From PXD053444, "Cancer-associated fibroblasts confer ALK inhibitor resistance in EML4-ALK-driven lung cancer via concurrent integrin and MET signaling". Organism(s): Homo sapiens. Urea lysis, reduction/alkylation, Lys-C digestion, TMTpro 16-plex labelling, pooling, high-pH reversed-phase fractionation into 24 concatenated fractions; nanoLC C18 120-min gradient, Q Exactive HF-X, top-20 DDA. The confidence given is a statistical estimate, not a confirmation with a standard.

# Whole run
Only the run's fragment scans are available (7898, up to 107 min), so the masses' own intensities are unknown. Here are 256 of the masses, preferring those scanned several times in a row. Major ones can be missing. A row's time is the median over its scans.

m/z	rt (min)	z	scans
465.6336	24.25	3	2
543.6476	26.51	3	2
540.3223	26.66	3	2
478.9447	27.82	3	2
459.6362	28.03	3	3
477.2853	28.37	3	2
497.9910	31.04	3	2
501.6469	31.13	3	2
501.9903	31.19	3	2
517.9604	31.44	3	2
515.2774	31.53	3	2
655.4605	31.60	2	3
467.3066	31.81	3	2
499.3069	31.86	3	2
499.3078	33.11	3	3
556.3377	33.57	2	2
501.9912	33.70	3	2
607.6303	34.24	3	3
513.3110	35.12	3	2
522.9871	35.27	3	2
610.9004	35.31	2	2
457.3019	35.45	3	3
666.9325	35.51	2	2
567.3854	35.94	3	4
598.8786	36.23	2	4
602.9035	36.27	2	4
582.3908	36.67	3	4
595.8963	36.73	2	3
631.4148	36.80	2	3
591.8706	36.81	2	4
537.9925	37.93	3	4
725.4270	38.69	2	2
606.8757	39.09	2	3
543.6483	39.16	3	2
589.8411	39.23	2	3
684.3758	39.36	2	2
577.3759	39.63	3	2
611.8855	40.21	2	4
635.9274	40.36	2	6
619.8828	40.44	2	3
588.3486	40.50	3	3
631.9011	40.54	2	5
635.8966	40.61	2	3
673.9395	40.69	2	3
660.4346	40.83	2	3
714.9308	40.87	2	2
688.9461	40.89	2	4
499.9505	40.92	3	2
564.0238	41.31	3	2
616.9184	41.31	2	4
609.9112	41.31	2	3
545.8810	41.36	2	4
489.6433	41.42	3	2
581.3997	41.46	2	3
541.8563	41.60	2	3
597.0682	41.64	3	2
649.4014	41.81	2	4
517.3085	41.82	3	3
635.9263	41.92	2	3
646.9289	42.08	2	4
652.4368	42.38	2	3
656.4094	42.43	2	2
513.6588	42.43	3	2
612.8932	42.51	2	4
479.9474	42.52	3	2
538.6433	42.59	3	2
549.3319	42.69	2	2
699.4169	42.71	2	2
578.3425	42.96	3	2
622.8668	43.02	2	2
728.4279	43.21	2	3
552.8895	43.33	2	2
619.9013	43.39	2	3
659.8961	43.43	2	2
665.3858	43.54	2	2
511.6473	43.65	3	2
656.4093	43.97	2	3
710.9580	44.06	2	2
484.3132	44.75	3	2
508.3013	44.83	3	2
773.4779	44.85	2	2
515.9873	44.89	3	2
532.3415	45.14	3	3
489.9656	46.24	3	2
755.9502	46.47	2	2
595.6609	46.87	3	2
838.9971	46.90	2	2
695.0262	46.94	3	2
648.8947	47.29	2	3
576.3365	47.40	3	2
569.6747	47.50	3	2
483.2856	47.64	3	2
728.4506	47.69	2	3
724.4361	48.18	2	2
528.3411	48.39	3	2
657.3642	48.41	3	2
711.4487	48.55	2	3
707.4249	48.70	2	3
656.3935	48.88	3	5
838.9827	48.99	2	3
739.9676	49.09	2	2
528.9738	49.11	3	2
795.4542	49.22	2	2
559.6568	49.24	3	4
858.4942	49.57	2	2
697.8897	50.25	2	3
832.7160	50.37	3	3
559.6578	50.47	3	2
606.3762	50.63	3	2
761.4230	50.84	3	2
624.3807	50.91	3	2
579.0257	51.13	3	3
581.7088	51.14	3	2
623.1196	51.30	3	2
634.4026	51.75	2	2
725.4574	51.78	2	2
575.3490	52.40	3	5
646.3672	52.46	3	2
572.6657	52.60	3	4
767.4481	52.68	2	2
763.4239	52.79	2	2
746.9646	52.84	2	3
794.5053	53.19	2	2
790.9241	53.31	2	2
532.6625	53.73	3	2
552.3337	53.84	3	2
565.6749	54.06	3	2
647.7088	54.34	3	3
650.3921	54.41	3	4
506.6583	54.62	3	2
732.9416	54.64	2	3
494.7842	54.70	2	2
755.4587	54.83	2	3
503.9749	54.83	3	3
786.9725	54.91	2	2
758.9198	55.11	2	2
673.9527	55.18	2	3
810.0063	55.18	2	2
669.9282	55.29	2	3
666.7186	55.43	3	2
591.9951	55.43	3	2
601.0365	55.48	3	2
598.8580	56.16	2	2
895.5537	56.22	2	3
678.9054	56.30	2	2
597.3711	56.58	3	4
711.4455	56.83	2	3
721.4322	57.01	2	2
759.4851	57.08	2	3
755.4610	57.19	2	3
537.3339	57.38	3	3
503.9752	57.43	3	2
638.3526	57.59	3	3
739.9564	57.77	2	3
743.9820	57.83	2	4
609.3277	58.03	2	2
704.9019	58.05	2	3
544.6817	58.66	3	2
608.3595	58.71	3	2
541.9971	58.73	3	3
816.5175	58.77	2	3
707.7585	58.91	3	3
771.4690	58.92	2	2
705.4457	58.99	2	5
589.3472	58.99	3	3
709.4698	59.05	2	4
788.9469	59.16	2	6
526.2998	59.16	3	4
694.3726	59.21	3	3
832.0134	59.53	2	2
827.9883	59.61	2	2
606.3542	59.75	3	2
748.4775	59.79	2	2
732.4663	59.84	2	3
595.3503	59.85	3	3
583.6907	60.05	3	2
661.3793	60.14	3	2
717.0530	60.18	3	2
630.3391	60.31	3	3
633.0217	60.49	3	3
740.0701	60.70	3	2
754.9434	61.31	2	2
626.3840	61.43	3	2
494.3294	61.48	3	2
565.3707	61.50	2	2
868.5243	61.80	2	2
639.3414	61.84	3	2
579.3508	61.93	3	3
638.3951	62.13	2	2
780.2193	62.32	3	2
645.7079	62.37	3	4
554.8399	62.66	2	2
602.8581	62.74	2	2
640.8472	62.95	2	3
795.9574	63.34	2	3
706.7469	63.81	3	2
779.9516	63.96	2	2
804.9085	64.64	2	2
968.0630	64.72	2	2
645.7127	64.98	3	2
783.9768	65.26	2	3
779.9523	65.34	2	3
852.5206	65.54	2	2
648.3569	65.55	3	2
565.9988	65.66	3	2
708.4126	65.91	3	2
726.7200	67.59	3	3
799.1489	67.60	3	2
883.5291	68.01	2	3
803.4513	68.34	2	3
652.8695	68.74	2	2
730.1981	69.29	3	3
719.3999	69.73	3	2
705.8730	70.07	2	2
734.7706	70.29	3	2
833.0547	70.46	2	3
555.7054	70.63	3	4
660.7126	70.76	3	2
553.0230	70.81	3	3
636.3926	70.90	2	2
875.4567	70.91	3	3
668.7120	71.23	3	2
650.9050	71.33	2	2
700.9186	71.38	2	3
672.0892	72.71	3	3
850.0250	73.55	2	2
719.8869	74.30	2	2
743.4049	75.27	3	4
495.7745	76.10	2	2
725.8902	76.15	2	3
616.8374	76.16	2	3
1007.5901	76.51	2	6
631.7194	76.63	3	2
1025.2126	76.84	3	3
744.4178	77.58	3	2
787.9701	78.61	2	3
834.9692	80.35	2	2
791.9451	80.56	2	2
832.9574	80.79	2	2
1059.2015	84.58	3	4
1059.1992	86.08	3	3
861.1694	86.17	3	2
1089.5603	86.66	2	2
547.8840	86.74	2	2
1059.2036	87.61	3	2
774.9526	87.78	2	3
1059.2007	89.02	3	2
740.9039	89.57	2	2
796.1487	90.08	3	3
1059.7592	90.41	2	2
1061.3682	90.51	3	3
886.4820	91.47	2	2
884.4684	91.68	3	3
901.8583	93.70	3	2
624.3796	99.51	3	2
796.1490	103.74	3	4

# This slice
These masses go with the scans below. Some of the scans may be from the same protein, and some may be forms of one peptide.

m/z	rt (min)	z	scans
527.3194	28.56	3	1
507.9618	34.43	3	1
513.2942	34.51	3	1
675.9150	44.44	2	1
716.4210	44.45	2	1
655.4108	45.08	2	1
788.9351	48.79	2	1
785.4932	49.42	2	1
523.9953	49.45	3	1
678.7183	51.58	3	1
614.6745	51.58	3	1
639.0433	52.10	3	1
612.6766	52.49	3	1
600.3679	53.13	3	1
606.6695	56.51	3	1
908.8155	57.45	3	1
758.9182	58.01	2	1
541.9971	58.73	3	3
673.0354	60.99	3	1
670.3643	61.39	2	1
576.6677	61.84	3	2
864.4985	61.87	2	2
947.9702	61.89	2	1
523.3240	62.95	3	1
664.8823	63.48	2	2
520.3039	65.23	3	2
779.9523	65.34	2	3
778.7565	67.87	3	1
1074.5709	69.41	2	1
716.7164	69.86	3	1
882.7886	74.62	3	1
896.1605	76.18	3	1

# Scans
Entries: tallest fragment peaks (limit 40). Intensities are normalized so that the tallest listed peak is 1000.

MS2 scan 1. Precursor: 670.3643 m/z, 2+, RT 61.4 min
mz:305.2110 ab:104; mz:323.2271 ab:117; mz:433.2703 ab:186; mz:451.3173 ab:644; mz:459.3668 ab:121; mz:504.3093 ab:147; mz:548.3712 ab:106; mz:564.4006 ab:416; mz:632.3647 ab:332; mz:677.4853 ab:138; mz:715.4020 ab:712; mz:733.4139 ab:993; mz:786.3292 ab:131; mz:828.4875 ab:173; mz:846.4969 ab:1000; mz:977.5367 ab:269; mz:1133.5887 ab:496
Peak labels: 433.2703 b1 +(+304.21)-Q | 504.3093 b2 +A | 632.3647 b3 +Q | 733.4139 b4 +T | 846.4969 b5 +L | 977.5367 b6 +M | 715.4020 b4-H2O | 828.4875 b5-H2O | 1133.5887 b8-H2O | 305.2110 intact tag
Possible sequences: {"(+304.21)-QAQTLMSSLG": "99%"}

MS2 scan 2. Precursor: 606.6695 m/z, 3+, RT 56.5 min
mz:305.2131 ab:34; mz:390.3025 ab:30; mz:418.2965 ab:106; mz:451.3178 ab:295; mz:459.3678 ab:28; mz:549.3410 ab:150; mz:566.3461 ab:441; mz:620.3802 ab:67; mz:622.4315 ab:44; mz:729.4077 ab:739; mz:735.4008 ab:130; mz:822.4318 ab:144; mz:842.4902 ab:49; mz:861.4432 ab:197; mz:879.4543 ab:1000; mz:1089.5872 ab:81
Peak labels: 451.3178 y1 +K(+304.21) | 566.3461 y2 +D | 729.4077 y3 +Y | 842.4902 y4 +I | 418.2965 b1 +(+304.21)-I | 549.3410 b2 +M | 620.3802 b3 +A | 735.4008 b4 +D | 822.4318 b5 +S | 879.4543 b6 +G | 1089.5872 b8 +PI | 861.4432 b6-H2O | 390.3025 a1 | 305.2131 intact tag
Possible sequences: {"(+304.21)-IMADSGPIYDK(+304.21)": "99%"}

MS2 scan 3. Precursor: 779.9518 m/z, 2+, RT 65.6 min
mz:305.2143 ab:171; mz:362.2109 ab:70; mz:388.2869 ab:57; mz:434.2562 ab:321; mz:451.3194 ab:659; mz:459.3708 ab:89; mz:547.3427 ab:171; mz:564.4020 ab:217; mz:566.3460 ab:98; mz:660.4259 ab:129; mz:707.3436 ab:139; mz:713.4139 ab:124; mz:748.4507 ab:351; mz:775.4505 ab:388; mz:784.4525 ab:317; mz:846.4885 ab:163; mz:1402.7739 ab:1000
Peak labels: 451.3194 y1 +K(+304.21) | 566.3460 y2 +D | 713.4139 y3 +F | 784.4525 y4 +A | 434.2562 b1 +(+304.21)-E | 547.3427 b2 +I | 660.4259 b3 +L | 775.4505 b4 +D | 846.4885 b5 +A | 305.2143 intact tag
Possible sequences: {"(+304.21)-EILDAFDK(+304.21)": "99%"}

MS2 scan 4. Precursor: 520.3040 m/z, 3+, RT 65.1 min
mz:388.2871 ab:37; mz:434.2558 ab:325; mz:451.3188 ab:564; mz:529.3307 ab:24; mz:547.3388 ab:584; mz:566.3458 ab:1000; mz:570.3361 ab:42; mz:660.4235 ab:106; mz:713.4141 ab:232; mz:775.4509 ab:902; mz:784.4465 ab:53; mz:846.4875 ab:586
The same neutral mass as scan 3, in a different charge state. The peaks in common include scan 3's b2, b3, b4, b5, y1, y2, y3 and y4.
Peak labels: 451.3188 y1 +K(+304.21) | 566.3458 y2 +D | 713.4141 y3 +F | 784.4465 y4 +A | 434.2558 b1 +(+304.21)-E | 547.3388 b2 +I | 660.4235 b3 +L | 775.4509 b4 +D | 846.4875 b5 +A | 529.3307 b2-H2O
Possible sequences: {"(+304.21)-EILDAFDK(+304.21)": "99%"}

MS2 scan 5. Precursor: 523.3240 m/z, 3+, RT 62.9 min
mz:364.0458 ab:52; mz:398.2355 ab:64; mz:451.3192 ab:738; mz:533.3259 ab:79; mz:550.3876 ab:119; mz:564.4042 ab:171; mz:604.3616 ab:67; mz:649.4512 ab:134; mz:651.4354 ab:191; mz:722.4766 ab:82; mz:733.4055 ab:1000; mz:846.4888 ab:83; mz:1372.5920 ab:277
Peak labels: 451.3192 y1 +K(+304.21) | 564.4042 y2 +L | 651.4354 y3 +S | 722.4766 y4 +A | 533.3259 b2 +(+304.21)-ID | 604.3616 b3 +A | 733.4055 b4 +E | 846.4888 b5 +I
Possible sequences: {"(+304.21)-IDAEIASLK(+304.21)": "99%"}

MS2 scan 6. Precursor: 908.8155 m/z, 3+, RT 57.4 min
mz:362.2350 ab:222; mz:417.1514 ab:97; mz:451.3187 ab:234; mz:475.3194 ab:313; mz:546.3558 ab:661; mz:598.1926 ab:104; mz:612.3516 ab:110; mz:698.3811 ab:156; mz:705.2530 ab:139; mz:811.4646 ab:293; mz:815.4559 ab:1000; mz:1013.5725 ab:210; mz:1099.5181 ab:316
Peak labels: 451.3187 y1 +K(+304.21) | 698.3811 y3 +SC(+57.02) | 811.4646 y4 +L | 362.2350 b1 +(+304.21)-G | 475.3194 b2 +I | 546.3558 b3 +A | 815.4559 b6 +PGD
Possible sequences: {"(+304.21)-GIAPGDERQC(+57.02)LPSLDLSC(+57.02)K(+304.21)": "90%"}

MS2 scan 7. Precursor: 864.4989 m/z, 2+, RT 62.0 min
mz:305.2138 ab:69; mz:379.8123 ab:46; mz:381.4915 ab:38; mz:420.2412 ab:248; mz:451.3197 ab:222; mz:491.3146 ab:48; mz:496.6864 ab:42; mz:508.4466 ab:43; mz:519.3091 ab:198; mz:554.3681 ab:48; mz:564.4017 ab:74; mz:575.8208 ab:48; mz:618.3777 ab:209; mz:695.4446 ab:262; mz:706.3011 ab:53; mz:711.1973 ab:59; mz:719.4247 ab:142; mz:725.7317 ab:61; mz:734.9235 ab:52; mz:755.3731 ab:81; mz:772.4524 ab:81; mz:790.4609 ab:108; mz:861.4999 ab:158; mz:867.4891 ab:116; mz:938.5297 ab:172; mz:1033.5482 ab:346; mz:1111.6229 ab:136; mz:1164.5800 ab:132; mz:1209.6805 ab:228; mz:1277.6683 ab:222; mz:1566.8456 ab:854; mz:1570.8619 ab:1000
Peak labels: 451.3197 y1 +K(+304.21) | 564.4017 y2 +L | 695.4446 y3 +M | 867.4891 y5 +GD | 938.5297 y6 +A | 1209.6805 y9 +VTA | 420.2412 b1 +(+304.21)-D | 519.3091 b2 +V | 618.3777 b3 +V | 719.4247 b4 +T | 790.4609 b5 +A | 861.4999 b6 +A | 1033.5482 b8 +GD | 1164.5800 b9 +M | 1277.6683 b10 +L | 772.4524 b5-H2O | 491.3146 a2 | 305.2138 intact tag
Possible sequences: {"(+304.21)-DVVTAAGDMLK(+304.21)": "99%"}

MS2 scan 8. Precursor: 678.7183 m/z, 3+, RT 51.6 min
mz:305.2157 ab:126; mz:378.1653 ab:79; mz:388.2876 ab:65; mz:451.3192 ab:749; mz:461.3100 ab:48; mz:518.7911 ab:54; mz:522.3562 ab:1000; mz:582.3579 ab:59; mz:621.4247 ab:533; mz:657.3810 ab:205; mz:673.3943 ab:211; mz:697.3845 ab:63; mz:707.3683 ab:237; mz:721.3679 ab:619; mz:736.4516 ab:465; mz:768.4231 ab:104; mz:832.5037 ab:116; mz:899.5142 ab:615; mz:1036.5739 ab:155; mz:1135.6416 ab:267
Peak labels: 451.3192 y1 +K(+304.21) | 522.3562 y2 +A | 621.4247 y3 +V | 736.4516 y4 +D | 899.5142 y5 +Y | 461.3100 b1 +(+304.21)-R | 673.3943 b3 +PD | 1036.5739 b6 +VTY | 518.7911 b6++ | 1135.6416 b7 +V | 707.3683 b9++ +YD | 378.1653 internal VYD | 305.2157 intact tag
Possible sequences: {"(+304.21)-RPDVTYVYDVAK(+304.21)": "90%"}

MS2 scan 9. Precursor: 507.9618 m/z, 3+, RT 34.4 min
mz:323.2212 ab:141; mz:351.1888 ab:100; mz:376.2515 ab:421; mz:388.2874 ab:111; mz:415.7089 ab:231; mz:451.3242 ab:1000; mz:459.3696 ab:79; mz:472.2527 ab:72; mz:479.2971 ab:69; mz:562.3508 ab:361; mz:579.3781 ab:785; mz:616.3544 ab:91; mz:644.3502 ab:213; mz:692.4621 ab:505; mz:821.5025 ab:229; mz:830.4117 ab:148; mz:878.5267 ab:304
Peak labels: 451.3242 y1 +K(+304.21) | 579.3781 y2 +Q | 692.4621 y3 +L | 821.5025 y4 +E | 878.5267 y5 +G | 376.2515 b1 +(+304.21)-A | 644.3502 b3 +MH | 351.1888 b4++ +G | 830.4117 b5 +E | 415.7089 b5++ | 472.2527 b6++ +L | 562.3508 y2-NH3 | 479.2971 a2 | 616.3544 a3
Possible sequences: {"(+304.21)-AMHGELQK(+304.21)": "99%"}

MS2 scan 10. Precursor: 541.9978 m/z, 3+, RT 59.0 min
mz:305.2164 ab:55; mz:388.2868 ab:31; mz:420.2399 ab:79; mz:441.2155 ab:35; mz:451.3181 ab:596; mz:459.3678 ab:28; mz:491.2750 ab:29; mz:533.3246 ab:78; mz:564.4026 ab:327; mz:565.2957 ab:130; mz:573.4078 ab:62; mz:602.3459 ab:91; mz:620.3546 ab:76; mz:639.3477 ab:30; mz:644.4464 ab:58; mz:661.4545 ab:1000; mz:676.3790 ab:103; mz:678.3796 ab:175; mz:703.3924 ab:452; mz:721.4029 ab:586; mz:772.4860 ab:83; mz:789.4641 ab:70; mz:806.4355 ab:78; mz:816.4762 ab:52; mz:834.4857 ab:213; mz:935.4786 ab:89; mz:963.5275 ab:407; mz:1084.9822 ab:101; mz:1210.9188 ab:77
Peak labels: 451.3181 y1 +K(+304.21) | 564.4026 y2 +L | 661.4545 y3 +P | 420.2399 b1 +(+304.21)-D | 533.3246 b2 +L | 620.3546 b3 +S | 721.4029 b4 +T | 834.4857 b5 +I | 963.5275 b6 +E | 772.4860 y4-H2O | 602.3459 b3-H2O | 703.3924 b4-H2O | 816.4762 b5-H2O
Possible sequences: {"(+304.21)-DLSTIEPLK(+304.21)": "85%", "(+304.21)-DISTLEPLK(+304.21)": "15%"}
I/L variants: identical fragment masses.

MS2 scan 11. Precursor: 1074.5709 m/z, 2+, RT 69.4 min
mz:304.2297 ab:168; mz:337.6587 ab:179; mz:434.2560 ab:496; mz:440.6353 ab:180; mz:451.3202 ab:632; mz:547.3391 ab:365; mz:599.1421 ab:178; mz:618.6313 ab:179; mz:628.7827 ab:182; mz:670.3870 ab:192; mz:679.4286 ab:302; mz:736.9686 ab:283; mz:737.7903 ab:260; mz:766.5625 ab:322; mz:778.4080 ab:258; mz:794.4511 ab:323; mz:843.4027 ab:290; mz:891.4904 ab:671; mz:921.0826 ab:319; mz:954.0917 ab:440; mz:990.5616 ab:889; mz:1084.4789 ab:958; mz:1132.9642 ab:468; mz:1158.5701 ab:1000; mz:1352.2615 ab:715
Peak labels: 451.3202 y1 +K(+304.21) | 679.4286 y3 +EV | 794.4511 y4 +D | 1158.5701 y7 +GFC(+57.02) | 434.2560 b1 +(+304.21)-E | 547.3391 b2 +I | 778.4080 b4 +C(+57.02)A | 891.4904 b5 +L | 990.5616 b6 +V
Possible sequences: {"(+304.21)-EIC(+57.02)ALVGFC(+57.02)DEVK(+304.21)": "99%"}

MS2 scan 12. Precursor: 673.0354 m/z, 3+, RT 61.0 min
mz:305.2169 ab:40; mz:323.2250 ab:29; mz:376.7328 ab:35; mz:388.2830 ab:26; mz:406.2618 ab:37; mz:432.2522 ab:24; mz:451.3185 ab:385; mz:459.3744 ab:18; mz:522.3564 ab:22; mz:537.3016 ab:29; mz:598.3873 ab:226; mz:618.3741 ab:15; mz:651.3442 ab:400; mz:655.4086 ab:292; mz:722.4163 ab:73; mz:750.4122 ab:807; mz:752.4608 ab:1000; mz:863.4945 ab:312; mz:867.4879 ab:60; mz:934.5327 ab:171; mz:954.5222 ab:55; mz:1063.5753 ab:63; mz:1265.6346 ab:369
Peak labels: 451.3185 y1 +K(+304.21) | 598.3873 y2 +F | 655.4086 y3 +G | 752.4608 y4 +P | 376.7328 y4++ | 867.4879 y5 +D | 954.5222 y6 +S | 406.2618 b1 +(+304.21)-T | 537.3016 b2 +M | 651.3442 b3 +N | 750.4122 b4 +V | 863.4945 b5 +L | 934.5327 b6 +A | 1063.5753 b7 +E | 1265.6346 b9 +SD | 722.4163 a4
Possible sequences: {"(+304.21)-TMNVLAESDPGFK(+304.21)": "99%"}

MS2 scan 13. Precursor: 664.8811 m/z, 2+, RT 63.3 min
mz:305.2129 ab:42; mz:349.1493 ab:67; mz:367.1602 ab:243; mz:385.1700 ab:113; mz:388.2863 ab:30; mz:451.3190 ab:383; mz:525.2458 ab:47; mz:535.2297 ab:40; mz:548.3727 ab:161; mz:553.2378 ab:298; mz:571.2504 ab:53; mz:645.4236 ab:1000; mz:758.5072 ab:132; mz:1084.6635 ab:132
Peak labels: 451.3190 y1 +K(+304.21) | 548.3727 y2 +P | 645.4236 y3 +P | 758.5072 y4 +L | 385.1700 b4 | 571.2504 b5 +W | 367.1602 b4-H2O | 553.2378 b5-H2O | 305.2129 intact tag
Possible sequences: {"(+42.01)-SGPTWLPPK(+304.21)": "99%"}

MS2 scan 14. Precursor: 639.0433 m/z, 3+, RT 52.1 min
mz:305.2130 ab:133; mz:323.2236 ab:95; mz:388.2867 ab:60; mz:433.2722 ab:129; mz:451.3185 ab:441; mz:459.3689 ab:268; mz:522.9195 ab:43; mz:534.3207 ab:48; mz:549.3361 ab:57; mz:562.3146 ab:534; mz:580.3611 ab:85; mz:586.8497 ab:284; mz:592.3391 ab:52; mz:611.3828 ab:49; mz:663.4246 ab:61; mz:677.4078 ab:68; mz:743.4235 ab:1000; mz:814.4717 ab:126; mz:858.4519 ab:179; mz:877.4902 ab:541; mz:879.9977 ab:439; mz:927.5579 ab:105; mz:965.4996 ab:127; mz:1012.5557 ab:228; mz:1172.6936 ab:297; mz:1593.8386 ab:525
Peak labels: 451.3185 y1 +K(+304.21) | 580.3611 y2 +E | 743.4235 y3 +Y | 858.4519 y4 +D | 677.4078 y8++ | 433.2722 b1 +(+304.21)-Q | 562.3146 b2 +E | 1172.6936 b7 | 586.8497 b7++ | 814.4717 b4-NH3 | 927.5579 b5-NH3 | 534.3207 a2 | 305.2130 intact tag
Possible sequences: {"(+304.21)-QEIRLIDYEK(+304.21)": "99%"}

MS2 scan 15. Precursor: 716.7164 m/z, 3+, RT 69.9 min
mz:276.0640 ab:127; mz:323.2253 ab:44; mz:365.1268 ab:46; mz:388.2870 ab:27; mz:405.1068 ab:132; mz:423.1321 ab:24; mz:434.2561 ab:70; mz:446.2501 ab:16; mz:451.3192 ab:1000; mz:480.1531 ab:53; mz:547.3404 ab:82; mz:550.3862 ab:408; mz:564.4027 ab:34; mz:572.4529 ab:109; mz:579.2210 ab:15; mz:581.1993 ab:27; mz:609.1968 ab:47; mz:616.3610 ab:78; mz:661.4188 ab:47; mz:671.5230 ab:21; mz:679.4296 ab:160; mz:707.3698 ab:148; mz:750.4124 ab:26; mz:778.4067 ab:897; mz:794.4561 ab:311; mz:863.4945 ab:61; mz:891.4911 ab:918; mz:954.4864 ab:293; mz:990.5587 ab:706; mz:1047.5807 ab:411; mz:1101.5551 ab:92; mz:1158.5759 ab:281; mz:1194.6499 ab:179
The same neutral mass as scan 11, in a different charge state and at about the same time. The peaks in common include that scan's b2, b4, b5, b6, y1, y3, y4 and y7.
Peak labels: 451.3192 y1 +K(+304.21) | 550.3862 y2 +V | 679.4296 y3 +E | 794.4561 y4 +D | 954.4864 y5 +C(+57.02) | 1101.5551 y6 +F | 1158.5759 y7 +G | 434.2561 b1 +(+304.21)-E | 547.3404 b2 +I | 707.3698 b3 +C(+57.02) | 778.4067 b4 +A | 891.4911 b5 +L | 990.5587 b6 +V | 1047.5807 b7 +G | 1194.6499 b8 +F | 661.4188 y3-H2O | 750.4124 a4 | 863.4945 a5 | 276.0640 internal C(+57.02)D | 365.1268 internal GFC(+57.02) | 405.1068 internal C(+57.02)DE | 423.1321 internal FC(+57.02)D | 480.1531 internal GFC(+57.02)D
Possible sequences: {"(+304.21)-EIC(+57.02)ALVGFC(+57.02)DEVK(+304.21)": "99%"}

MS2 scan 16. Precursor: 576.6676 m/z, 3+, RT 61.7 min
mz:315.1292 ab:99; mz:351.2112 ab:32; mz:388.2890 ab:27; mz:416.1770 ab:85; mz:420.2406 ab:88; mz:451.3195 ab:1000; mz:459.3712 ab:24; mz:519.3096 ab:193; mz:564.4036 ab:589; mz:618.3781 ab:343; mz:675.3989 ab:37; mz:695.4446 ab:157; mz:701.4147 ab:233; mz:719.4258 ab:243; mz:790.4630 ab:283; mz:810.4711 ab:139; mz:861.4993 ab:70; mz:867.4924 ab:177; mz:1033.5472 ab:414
The same neutral mass as scan 7, in a different charge state and at about the same time. Shared peaks include that scan's b4, b5, b6, b8, y1, y2, y3 and y5.
Peak labels: 451.3195 y1 +K(+304.21) | 564.4036 y2 +L | 695.4446 y3 +M | 810.4711 y4 +D | 867.4924 y5 +G | 420.2406 b1 +(+304.21)-D | 519.3096 b2 +V | 618.3781 b3 +V | 719.4258 b4 +T | 790.4630 b5 +A | 861.4993 b6 +A | 1033.5472 b8 +GD | 701.4147 b4-H2O | 315.1292 internal AAGD
Possible sequences: {"(+304.21)-DVVTAAGDMLK(+304.21)": "99%"}

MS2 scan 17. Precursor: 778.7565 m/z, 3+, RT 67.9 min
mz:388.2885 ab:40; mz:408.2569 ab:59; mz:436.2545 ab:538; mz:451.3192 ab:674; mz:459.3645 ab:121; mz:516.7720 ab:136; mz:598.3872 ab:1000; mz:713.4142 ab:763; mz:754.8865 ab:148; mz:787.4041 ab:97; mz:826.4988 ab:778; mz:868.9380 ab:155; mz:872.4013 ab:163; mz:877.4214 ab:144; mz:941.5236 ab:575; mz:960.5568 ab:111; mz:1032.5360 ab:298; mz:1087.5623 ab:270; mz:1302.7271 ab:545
Peak labels: 451.3192 y1 +K(+304.21) | 598.3872 y2 +F | 713.4142 y3 +D | 826.4988 y4 +L | 941.5236 y5 +D | 1302.7271 y8 +FTI | 1032.5360 b6 | 516.7720 b6++ | 754.8865 b10++ | 868.9380 b12++ +LD | 787.4041 b4-NH3
Possible sequences: {"(+304.21)-NNRDLDFTIDLDFK(+304.21)": "90%"}

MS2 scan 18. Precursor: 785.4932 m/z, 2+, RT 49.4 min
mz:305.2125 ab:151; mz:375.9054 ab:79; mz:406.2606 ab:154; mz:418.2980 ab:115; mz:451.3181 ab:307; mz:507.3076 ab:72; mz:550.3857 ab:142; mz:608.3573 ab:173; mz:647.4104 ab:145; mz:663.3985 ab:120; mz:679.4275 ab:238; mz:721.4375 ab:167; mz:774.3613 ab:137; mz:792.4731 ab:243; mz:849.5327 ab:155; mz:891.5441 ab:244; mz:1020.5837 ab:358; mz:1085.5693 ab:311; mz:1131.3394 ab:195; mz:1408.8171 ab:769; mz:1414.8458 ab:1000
Peak labels: 451.3181 y1 +K(+304.21) | 550.3857 y2 +V | 679.4275 y3 +E | 849.5327 y5 +AV | 406.2606 b1 +(+304.21)-T | 507.3076 b2 +T | 608.3573 b3 +T | 721.4375 b4 +I | 792.4731 b5 +A | 891.5441 b6 +V | 1020.5837 b7 +E | 305.2125 intact tag
Possible sequences: {"(+304.21)-TTTIAVEVK(+304.21)": "90%"}

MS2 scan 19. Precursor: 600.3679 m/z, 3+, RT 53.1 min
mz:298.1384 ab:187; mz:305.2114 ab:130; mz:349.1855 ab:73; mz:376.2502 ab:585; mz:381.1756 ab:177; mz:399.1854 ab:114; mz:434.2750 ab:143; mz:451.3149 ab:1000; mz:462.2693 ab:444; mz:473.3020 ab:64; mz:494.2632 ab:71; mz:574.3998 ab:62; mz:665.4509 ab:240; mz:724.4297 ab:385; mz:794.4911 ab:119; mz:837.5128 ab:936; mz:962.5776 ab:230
Peak labels: 451.3149 y1 +K(+304.21) | 665.4509 y3 +TI | 794.4911 y4 +E | 962.5776 y6 +PA | 376.2502 b1 +(+304.21)-A | 473.3020 b2 +P | 724.4297 b5 +PPG | 837.5128 b6 +L | 298.1384 internal PAE | 349.1855 internal PPPG | 399.1854 internal PAET | 462.2693 internal PPPGL | 305.2114 intact tag
Possible sequences: {"(+304.21)-APPPGLPAETIK(+304.21)": "99%"}

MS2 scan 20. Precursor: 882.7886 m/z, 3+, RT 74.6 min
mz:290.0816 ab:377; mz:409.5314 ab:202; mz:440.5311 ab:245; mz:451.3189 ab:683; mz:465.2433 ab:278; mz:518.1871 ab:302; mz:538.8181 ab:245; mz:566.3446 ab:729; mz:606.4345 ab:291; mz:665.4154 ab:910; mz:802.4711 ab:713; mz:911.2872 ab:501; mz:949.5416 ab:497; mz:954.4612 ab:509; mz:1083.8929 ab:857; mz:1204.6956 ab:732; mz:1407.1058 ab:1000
Peak labels: 451.3189 y1 +K(+304.21) | 566.3446 y2 +D | 665.4154 y3 +V | 802.4711 y4 +H | 949.5416 y5 +F | 465.2433 b1 +(+304.21)-C(+57.02) | 954.4612 b5 | 290.0816 internal C(+57.02)E | 518.1871 internal C(+57.02)ELD
Possible sequences: {"(+304.21)-C(+57.02)FENVC(+57.02)ELDLIFHVDK(+304.21)": "90%"}

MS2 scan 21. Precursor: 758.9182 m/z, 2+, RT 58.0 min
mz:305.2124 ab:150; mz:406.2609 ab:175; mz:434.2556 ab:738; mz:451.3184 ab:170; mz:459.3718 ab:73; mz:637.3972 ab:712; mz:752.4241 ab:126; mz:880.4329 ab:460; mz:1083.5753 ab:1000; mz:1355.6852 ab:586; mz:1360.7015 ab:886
Peak labels: 451.3184 y1 +K(+304.21) | 637.3972 y2 +W | 752.4241 y3 +D | 1083.5753 y6 +PSF | 434.2556 b1 +(+304.21)-E | 880.4329 b5 | 406.2609 a1 | 305.2124 intact tag
Possible sequences: {"(+304.21)-EPSFDWK(+304.21)": "99%"}

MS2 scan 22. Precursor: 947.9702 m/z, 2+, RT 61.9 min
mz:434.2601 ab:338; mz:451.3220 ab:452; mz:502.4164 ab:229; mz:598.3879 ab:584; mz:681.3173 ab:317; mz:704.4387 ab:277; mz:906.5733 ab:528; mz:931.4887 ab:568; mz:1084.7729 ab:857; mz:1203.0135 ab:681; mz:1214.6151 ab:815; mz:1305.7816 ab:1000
Peak labels: 451.3220 y1 +K(+304.21) | 598.3879 y2 +F | 931.4887 y5 +MSD | 1214.6151 y7 +PW | 434.2601 b1 +(+304.21)-E | 681.3173 b3 +C(+57.02)S
Possible sequences: {"(+304.21)-EC(+57.02)SPWMSDFK(+304.21)": "99%"}

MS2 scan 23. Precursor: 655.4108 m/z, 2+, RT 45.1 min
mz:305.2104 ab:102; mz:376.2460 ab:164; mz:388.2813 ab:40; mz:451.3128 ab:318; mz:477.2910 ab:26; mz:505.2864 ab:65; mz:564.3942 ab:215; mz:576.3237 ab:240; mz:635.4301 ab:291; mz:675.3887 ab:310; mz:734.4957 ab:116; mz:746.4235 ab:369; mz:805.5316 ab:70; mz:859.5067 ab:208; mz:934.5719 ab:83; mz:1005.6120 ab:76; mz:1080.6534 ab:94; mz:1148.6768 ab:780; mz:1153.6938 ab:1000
Peak labels: 451.3128 y1 +K(+304.21) | 564.3942 y2 +L | 635.4301 y3 +A | 376.2460 b1 +(+304.21)-A | 305.2104 intact tag
Possible sequences: {"(+304.21)-AGQNALK(+304.21)": "65%"}

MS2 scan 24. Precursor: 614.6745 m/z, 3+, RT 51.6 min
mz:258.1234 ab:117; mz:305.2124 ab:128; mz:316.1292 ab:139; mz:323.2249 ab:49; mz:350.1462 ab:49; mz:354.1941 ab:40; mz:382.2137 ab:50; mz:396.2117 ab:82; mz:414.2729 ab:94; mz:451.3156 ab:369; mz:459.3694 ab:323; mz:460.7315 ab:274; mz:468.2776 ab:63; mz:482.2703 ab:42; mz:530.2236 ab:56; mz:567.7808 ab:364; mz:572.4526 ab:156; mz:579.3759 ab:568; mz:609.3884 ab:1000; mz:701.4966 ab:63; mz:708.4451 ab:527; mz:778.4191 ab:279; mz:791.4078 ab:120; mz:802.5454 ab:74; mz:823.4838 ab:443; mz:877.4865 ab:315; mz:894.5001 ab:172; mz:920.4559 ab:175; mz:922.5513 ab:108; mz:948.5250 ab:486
Peak labels: 451.3156 y1 +K(+304.21) | 609.3884 y3 +TG | 823.4838 y5 +DV | 922.5513 y6 +V | 791.4078 b3 +(+304.21)-HYW | 396.2117 b3++ | 920.4559 b4 +E | 460.7315 b4++ | 567.7808 b6++ +VD | 414.2729 a1 | 316.1292 internal WE | 350.1462 internal YW | 530.2236 internal WEVD | 305.2124 intact tag
Possible sequences: {"(+304.21)-HYWEVDVTGK(+304.21)": "99%"}

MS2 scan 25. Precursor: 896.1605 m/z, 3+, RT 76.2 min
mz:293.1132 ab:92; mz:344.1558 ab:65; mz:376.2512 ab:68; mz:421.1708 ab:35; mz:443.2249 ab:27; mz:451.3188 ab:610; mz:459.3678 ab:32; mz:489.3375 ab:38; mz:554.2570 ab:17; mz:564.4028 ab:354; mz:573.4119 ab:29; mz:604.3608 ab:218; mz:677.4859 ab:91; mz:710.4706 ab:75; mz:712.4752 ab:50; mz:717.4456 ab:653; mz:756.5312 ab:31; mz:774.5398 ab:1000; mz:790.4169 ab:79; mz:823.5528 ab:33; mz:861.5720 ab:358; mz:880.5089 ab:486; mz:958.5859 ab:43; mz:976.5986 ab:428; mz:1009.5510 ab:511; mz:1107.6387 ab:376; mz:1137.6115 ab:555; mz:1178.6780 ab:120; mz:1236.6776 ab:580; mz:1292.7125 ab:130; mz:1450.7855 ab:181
Peak labels: 451.3188 y1 +K(+304.21) | 564.4028 y2 +L | 677.4859 y3 +L | 774.5398 y4 +P | 861.5720 y5 +S | 976.5986 y6 +D | 1107.6387 y7 +M | 1178.6780 y8 +A | 1292.7125 y9 +N | 1450.7855 y11 +GT | 376.2512 b1 +(+304.21)-A | 489.3375 b2 +I | 604.3608 b3 +D | 717.4456 b4 +I | 880.5089 b5 +Y | 1009.5510 b6 +E | 1137.6115 b7 +Q | 1236.6776 b8 +V | 756.5312 y4-H2O | 958.5859 y6-H2O | 293.1132 internal YE | 344.1558 internal GTNA | 421.1708 internal YEQ
Possible sequences: {"(+304.21)-AIDIYEQVGTNAMDSPLLK(+304.21)": "99%"}

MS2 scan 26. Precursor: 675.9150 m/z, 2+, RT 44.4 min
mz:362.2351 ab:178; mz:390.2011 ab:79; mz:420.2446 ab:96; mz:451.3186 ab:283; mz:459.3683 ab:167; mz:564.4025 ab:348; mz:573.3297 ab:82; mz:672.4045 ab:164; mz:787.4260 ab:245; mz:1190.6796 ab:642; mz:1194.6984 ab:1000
Peak labels: 451.3186 y1 +K(+304.21) | 564.4025 y2 +L | 362.2351 b1 +(+304.21)-G | 573.3297 b3 +PN | 672.4045 b4 +V | 787.4260 b5 +D
Possible sequences: {"(+304.21)-GPNVDLK(+304.21)": "99%"}

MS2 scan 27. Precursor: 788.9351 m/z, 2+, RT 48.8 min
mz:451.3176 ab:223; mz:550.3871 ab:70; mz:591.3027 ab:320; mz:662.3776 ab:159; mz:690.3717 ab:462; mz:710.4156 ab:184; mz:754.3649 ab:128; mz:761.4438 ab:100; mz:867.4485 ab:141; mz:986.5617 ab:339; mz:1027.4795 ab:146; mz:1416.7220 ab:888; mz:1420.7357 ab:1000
Peak labels: 451.3176 y1 +K(+304.21) | 550.3871 y2 +V | 710.4156 y3 +C(+57.02) | 986.5617 y5 +YL | 591.3027 b3 +(+304.21)-NGD | 754.3649 b4 +Y | 867.4485 b5 +L | 1027.4795 b6 +C(+57.02)
Possible sequences: {"(+304.21)-NGDYLC(+57.02)VK(+304.21)": "99%"}

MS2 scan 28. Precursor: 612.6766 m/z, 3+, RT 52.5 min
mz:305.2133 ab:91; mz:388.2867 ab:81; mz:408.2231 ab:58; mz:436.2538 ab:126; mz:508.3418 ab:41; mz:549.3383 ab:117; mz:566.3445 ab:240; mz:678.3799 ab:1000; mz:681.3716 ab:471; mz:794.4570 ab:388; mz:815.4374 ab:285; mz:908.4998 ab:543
Peak labels: 566.3445 y2 +DK(+304.21) | 681.3716 y3 +D | 794.4570 y4 +L | 908.4998 y5 +N | 436.2538 b1 +(+304.21)-M | 549.3383 b2 +I | 678.3799 b3 +E | 815.4374 b4 +H | 408.2231 b4++ | 305.2133 intact tag
Possible sequences: {"(+304.21)-MIEHLNLDDK(+304.21)": "99%"}

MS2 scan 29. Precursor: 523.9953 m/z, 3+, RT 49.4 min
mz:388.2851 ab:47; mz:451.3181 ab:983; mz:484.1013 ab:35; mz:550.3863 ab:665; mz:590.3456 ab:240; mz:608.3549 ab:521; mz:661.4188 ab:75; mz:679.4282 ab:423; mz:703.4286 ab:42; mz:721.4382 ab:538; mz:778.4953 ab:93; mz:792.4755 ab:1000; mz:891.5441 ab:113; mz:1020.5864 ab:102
Same neutral mass as scan 18, at another charge and at about the same time. Shared peaks include that scan's b3, b4, b5, b6, b7, y1, y2 and y3.
Peak labels: 451.3181 y1 +K(+304.21) | 550.3863 y2 +V | 679.4282 y3 +E | 778.4953 y4 +V | 608.3549 b3 +(+304.21)-TTT | 721.4382 b4 +I | 792.4755 b5 +A | 891.5441 b6 +V | 1020.5864 b7 +E | 661.4188 y3-H2O | 590.3456 b3-H2O | 703.4286 b4-H2O
Possible sequences: {"(+304.21)-TTTIAVEVK(+304.21)": "99%"}

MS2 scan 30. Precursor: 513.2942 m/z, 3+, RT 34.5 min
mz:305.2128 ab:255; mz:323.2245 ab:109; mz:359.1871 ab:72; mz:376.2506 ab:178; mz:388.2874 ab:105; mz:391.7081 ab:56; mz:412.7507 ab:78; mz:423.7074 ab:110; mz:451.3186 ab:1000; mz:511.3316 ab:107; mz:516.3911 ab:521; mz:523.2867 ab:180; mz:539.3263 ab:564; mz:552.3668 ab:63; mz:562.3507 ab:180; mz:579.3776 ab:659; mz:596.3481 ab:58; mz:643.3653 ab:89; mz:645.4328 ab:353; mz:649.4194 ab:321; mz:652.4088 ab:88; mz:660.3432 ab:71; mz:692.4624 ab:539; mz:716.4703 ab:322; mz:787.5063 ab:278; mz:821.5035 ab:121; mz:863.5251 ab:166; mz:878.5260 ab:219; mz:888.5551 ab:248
Relative to scan 9, this peptide measures about 16.00 Da heavier. The peaks in common include scan 9's b1, y1, y2, y3, y4 and y5. Shifted by that mass, divided by the ion's charge: scan 9's b3 to 660.3432, b4++ to 359.1871, b5++ to 423.7074.
Peak labels: 451.3186 y1 +K(+304.21) | 579.3776 y2 +Q | 692.4624 y3 +L | 821.5035 y4 +E | 878.5260 y5 +G | 376.2506 b1 +(+304.21)-A | 523.2867 b2 +M(+15.99) | 660.3432 b3 +H | 359.1871 b4++ +G | 423.7074 b5++ +E | 562.3507 y2-NH3 | 596.3481 b3-CH4SO | 305.2128 intact tag
Possible sequences: {"(+304.21)-AM(+15.99)HGELQK(+304.21)": "99%"}

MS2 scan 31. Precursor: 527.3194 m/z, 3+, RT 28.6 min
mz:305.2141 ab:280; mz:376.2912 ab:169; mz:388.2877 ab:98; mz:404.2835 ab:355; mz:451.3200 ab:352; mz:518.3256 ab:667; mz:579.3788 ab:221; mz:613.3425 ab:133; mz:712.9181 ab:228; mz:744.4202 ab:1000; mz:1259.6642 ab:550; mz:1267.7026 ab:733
Peak labels: 451.3200 y1 +K(+304.21) | 579.3788 y2 +Q | 404.2835 b1 +(+304.21)-V | 518.3256 b2 +N | 744.4202 b4 +PE | 376.2912 a1 | 305.2141 intact tag
Possible sequences: {"(+304.21)-VNPETRQK(+304.21)": "95%"}

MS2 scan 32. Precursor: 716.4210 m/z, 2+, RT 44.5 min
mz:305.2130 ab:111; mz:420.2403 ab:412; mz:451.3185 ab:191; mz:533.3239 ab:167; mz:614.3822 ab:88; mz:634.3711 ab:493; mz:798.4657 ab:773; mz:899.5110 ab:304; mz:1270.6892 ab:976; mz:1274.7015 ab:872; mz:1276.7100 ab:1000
Peak labels: 451.3185 y1 +K(+304.21) | 614.3822 y2 +Y | 798.4657 y4 +PS | 899.5110 y5 +T | 420.2403 b1 +(+304.21)-D | 533.3239 b2 +I | 634.3711 b3 +T | 305.2130 intact tag
Possible sequences: {"(+304.21)-DITPSYK(+304.21)": "99%"}

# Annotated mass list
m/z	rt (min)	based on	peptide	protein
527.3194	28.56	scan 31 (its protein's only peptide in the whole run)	(+304.21)-VNPETRQK(+304.21)	SURF1 (rests on one peptide)
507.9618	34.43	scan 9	(+304.21)-AMHGELQK(+304.21)	PRKDC
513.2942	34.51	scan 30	(+304.21)-AM(+15.99)HGELQK(+304.21)	PRKDC
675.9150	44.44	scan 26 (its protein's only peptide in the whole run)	(+304.21)-GPNVDLK(+304.21)	AHNAK2 (rests on one peptide)
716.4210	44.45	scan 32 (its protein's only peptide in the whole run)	(+304.21)-DITPSYK(+304.21)	NOC3L (rests on one peptide)
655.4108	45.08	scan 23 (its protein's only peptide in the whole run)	(+304.21)-AGQNALK(+304.21) (uncertain)	SMCR8, if the peptide is right (rests on one peptide)
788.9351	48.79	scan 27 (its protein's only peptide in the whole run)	(+304.21)-NGDYLC(+57.02)VK(+304.21)	EIF3B (rests on one peptide)
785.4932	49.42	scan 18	(+304.21)-TTTIAVEVK(+304.21)	HDLBP
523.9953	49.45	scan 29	(+304.21)-TTTIAVEVK(+304.21)	HDLBP
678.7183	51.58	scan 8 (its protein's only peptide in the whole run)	(+304.21)-RPDVTYVYDVAK(+304.21)	NEK7 (rests on one peptide)
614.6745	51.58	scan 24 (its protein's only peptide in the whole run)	(+304.21)-HYWEVDVTGK(+304.21)	TRIM21 (rests on one peptide)
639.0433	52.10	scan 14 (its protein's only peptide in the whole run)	(+304.21)-QEIRLIDYEK(+304.21)	AASS (rests on one peptide)
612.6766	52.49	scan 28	(+304.21)-MIEHLNLDDK(+304.21)	SYNE1
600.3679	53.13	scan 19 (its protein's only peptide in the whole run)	(+304.21)-APPPGLPAETIK(+304.21)	CDK4 (rests on one peptide)
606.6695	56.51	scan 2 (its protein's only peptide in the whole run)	(+304.21)-IMADSGPIYDK(+304.21)	THBS1 (rests on one peptide)
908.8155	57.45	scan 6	(+304.21)-GIAPGDERQC(+57.02)LPSLDLSC(+57.02)K(+304.21)	PRKDC
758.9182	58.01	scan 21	(+304.21)-EPSFDWK(+304.21)	PRKDC
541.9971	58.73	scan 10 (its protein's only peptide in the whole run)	(+304.21)-DLSTIEPLK(+304.21)	ANP32A (or a close relative) (rests on one peptide)
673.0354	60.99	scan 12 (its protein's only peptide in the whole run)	(+304.21)-TMNVLAESDPGFK(+304.21)	FAM114A1 (rests on one peptide)
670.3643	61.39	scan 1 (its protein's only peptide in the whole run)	(+304.21)-QAQTLMSSLG	COMMD4 (rests on one peptide)
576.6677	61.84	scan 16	(+304.21)-DVVTAAGDMLK(+304.21)	PSAP
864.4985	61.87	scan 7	(+304.21)-DVVTAAGDMLK(+304.21)	PSAP
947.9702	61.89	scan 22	(+304.21)-EC(+57.02)SPWMSDFK(+304.21)	PRKDC
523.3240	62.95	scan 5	(+304.21)-IDAEIASLK(+304.21)	CCDC90B
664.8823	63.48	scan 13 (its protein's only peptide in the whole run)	(+42.01)-SGPTWLPPK(+304.21)	TRIP6 (rests on one peptide)
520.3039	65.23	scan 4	(+304.21)-EILDAFDK(+304.21)	PSAP
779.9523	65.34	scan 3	(+304.21)-EILDAFDK(+304.21)	PSAP
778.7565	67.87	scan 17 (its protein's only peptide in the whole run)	(+304.21)-NNRDLDFTIDLDFK(+304.21)	PRMT1 (rests on one peptide)
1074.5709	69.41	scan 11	(+304.21)-EIC(+57.02)ALVGFC(+57.02)DEVK(+304.21)	PSAP
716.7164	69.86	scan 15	(+304.21)-EIC(+57.02)ALVGFC(+57.02)DEVK(+304.21)	PSAP
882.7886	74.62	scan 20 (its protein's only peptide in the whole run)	(+304.21)-C(+57.02)FENVC(+57.02)ELDLIFHVDK(+304.21)	AP3S1 (rests on one peptide)
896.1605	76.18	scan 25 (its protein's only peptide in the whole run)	(+304.21)-AIDIYEQVGTNAMDSPLLK(+304.21)	NAPA (rests on one peptide)

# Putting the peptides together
- Scans 3, 4, 7, 11, 15 and 16: 3 peptides of Prosaposin (PSAP, P07602). These scans cover residues 68-78, 263-275 and 337-344 of its 524 residues.
- Scans 6, 9, 21, 22 and 30: 4 peptides of DNA-dependent protein kinase catalytic subunit (PRKDC, P78527). These scans cover residues 1490-1508, 3068-3075, 3682-3691 and 4008-4014 of its 4128 residues.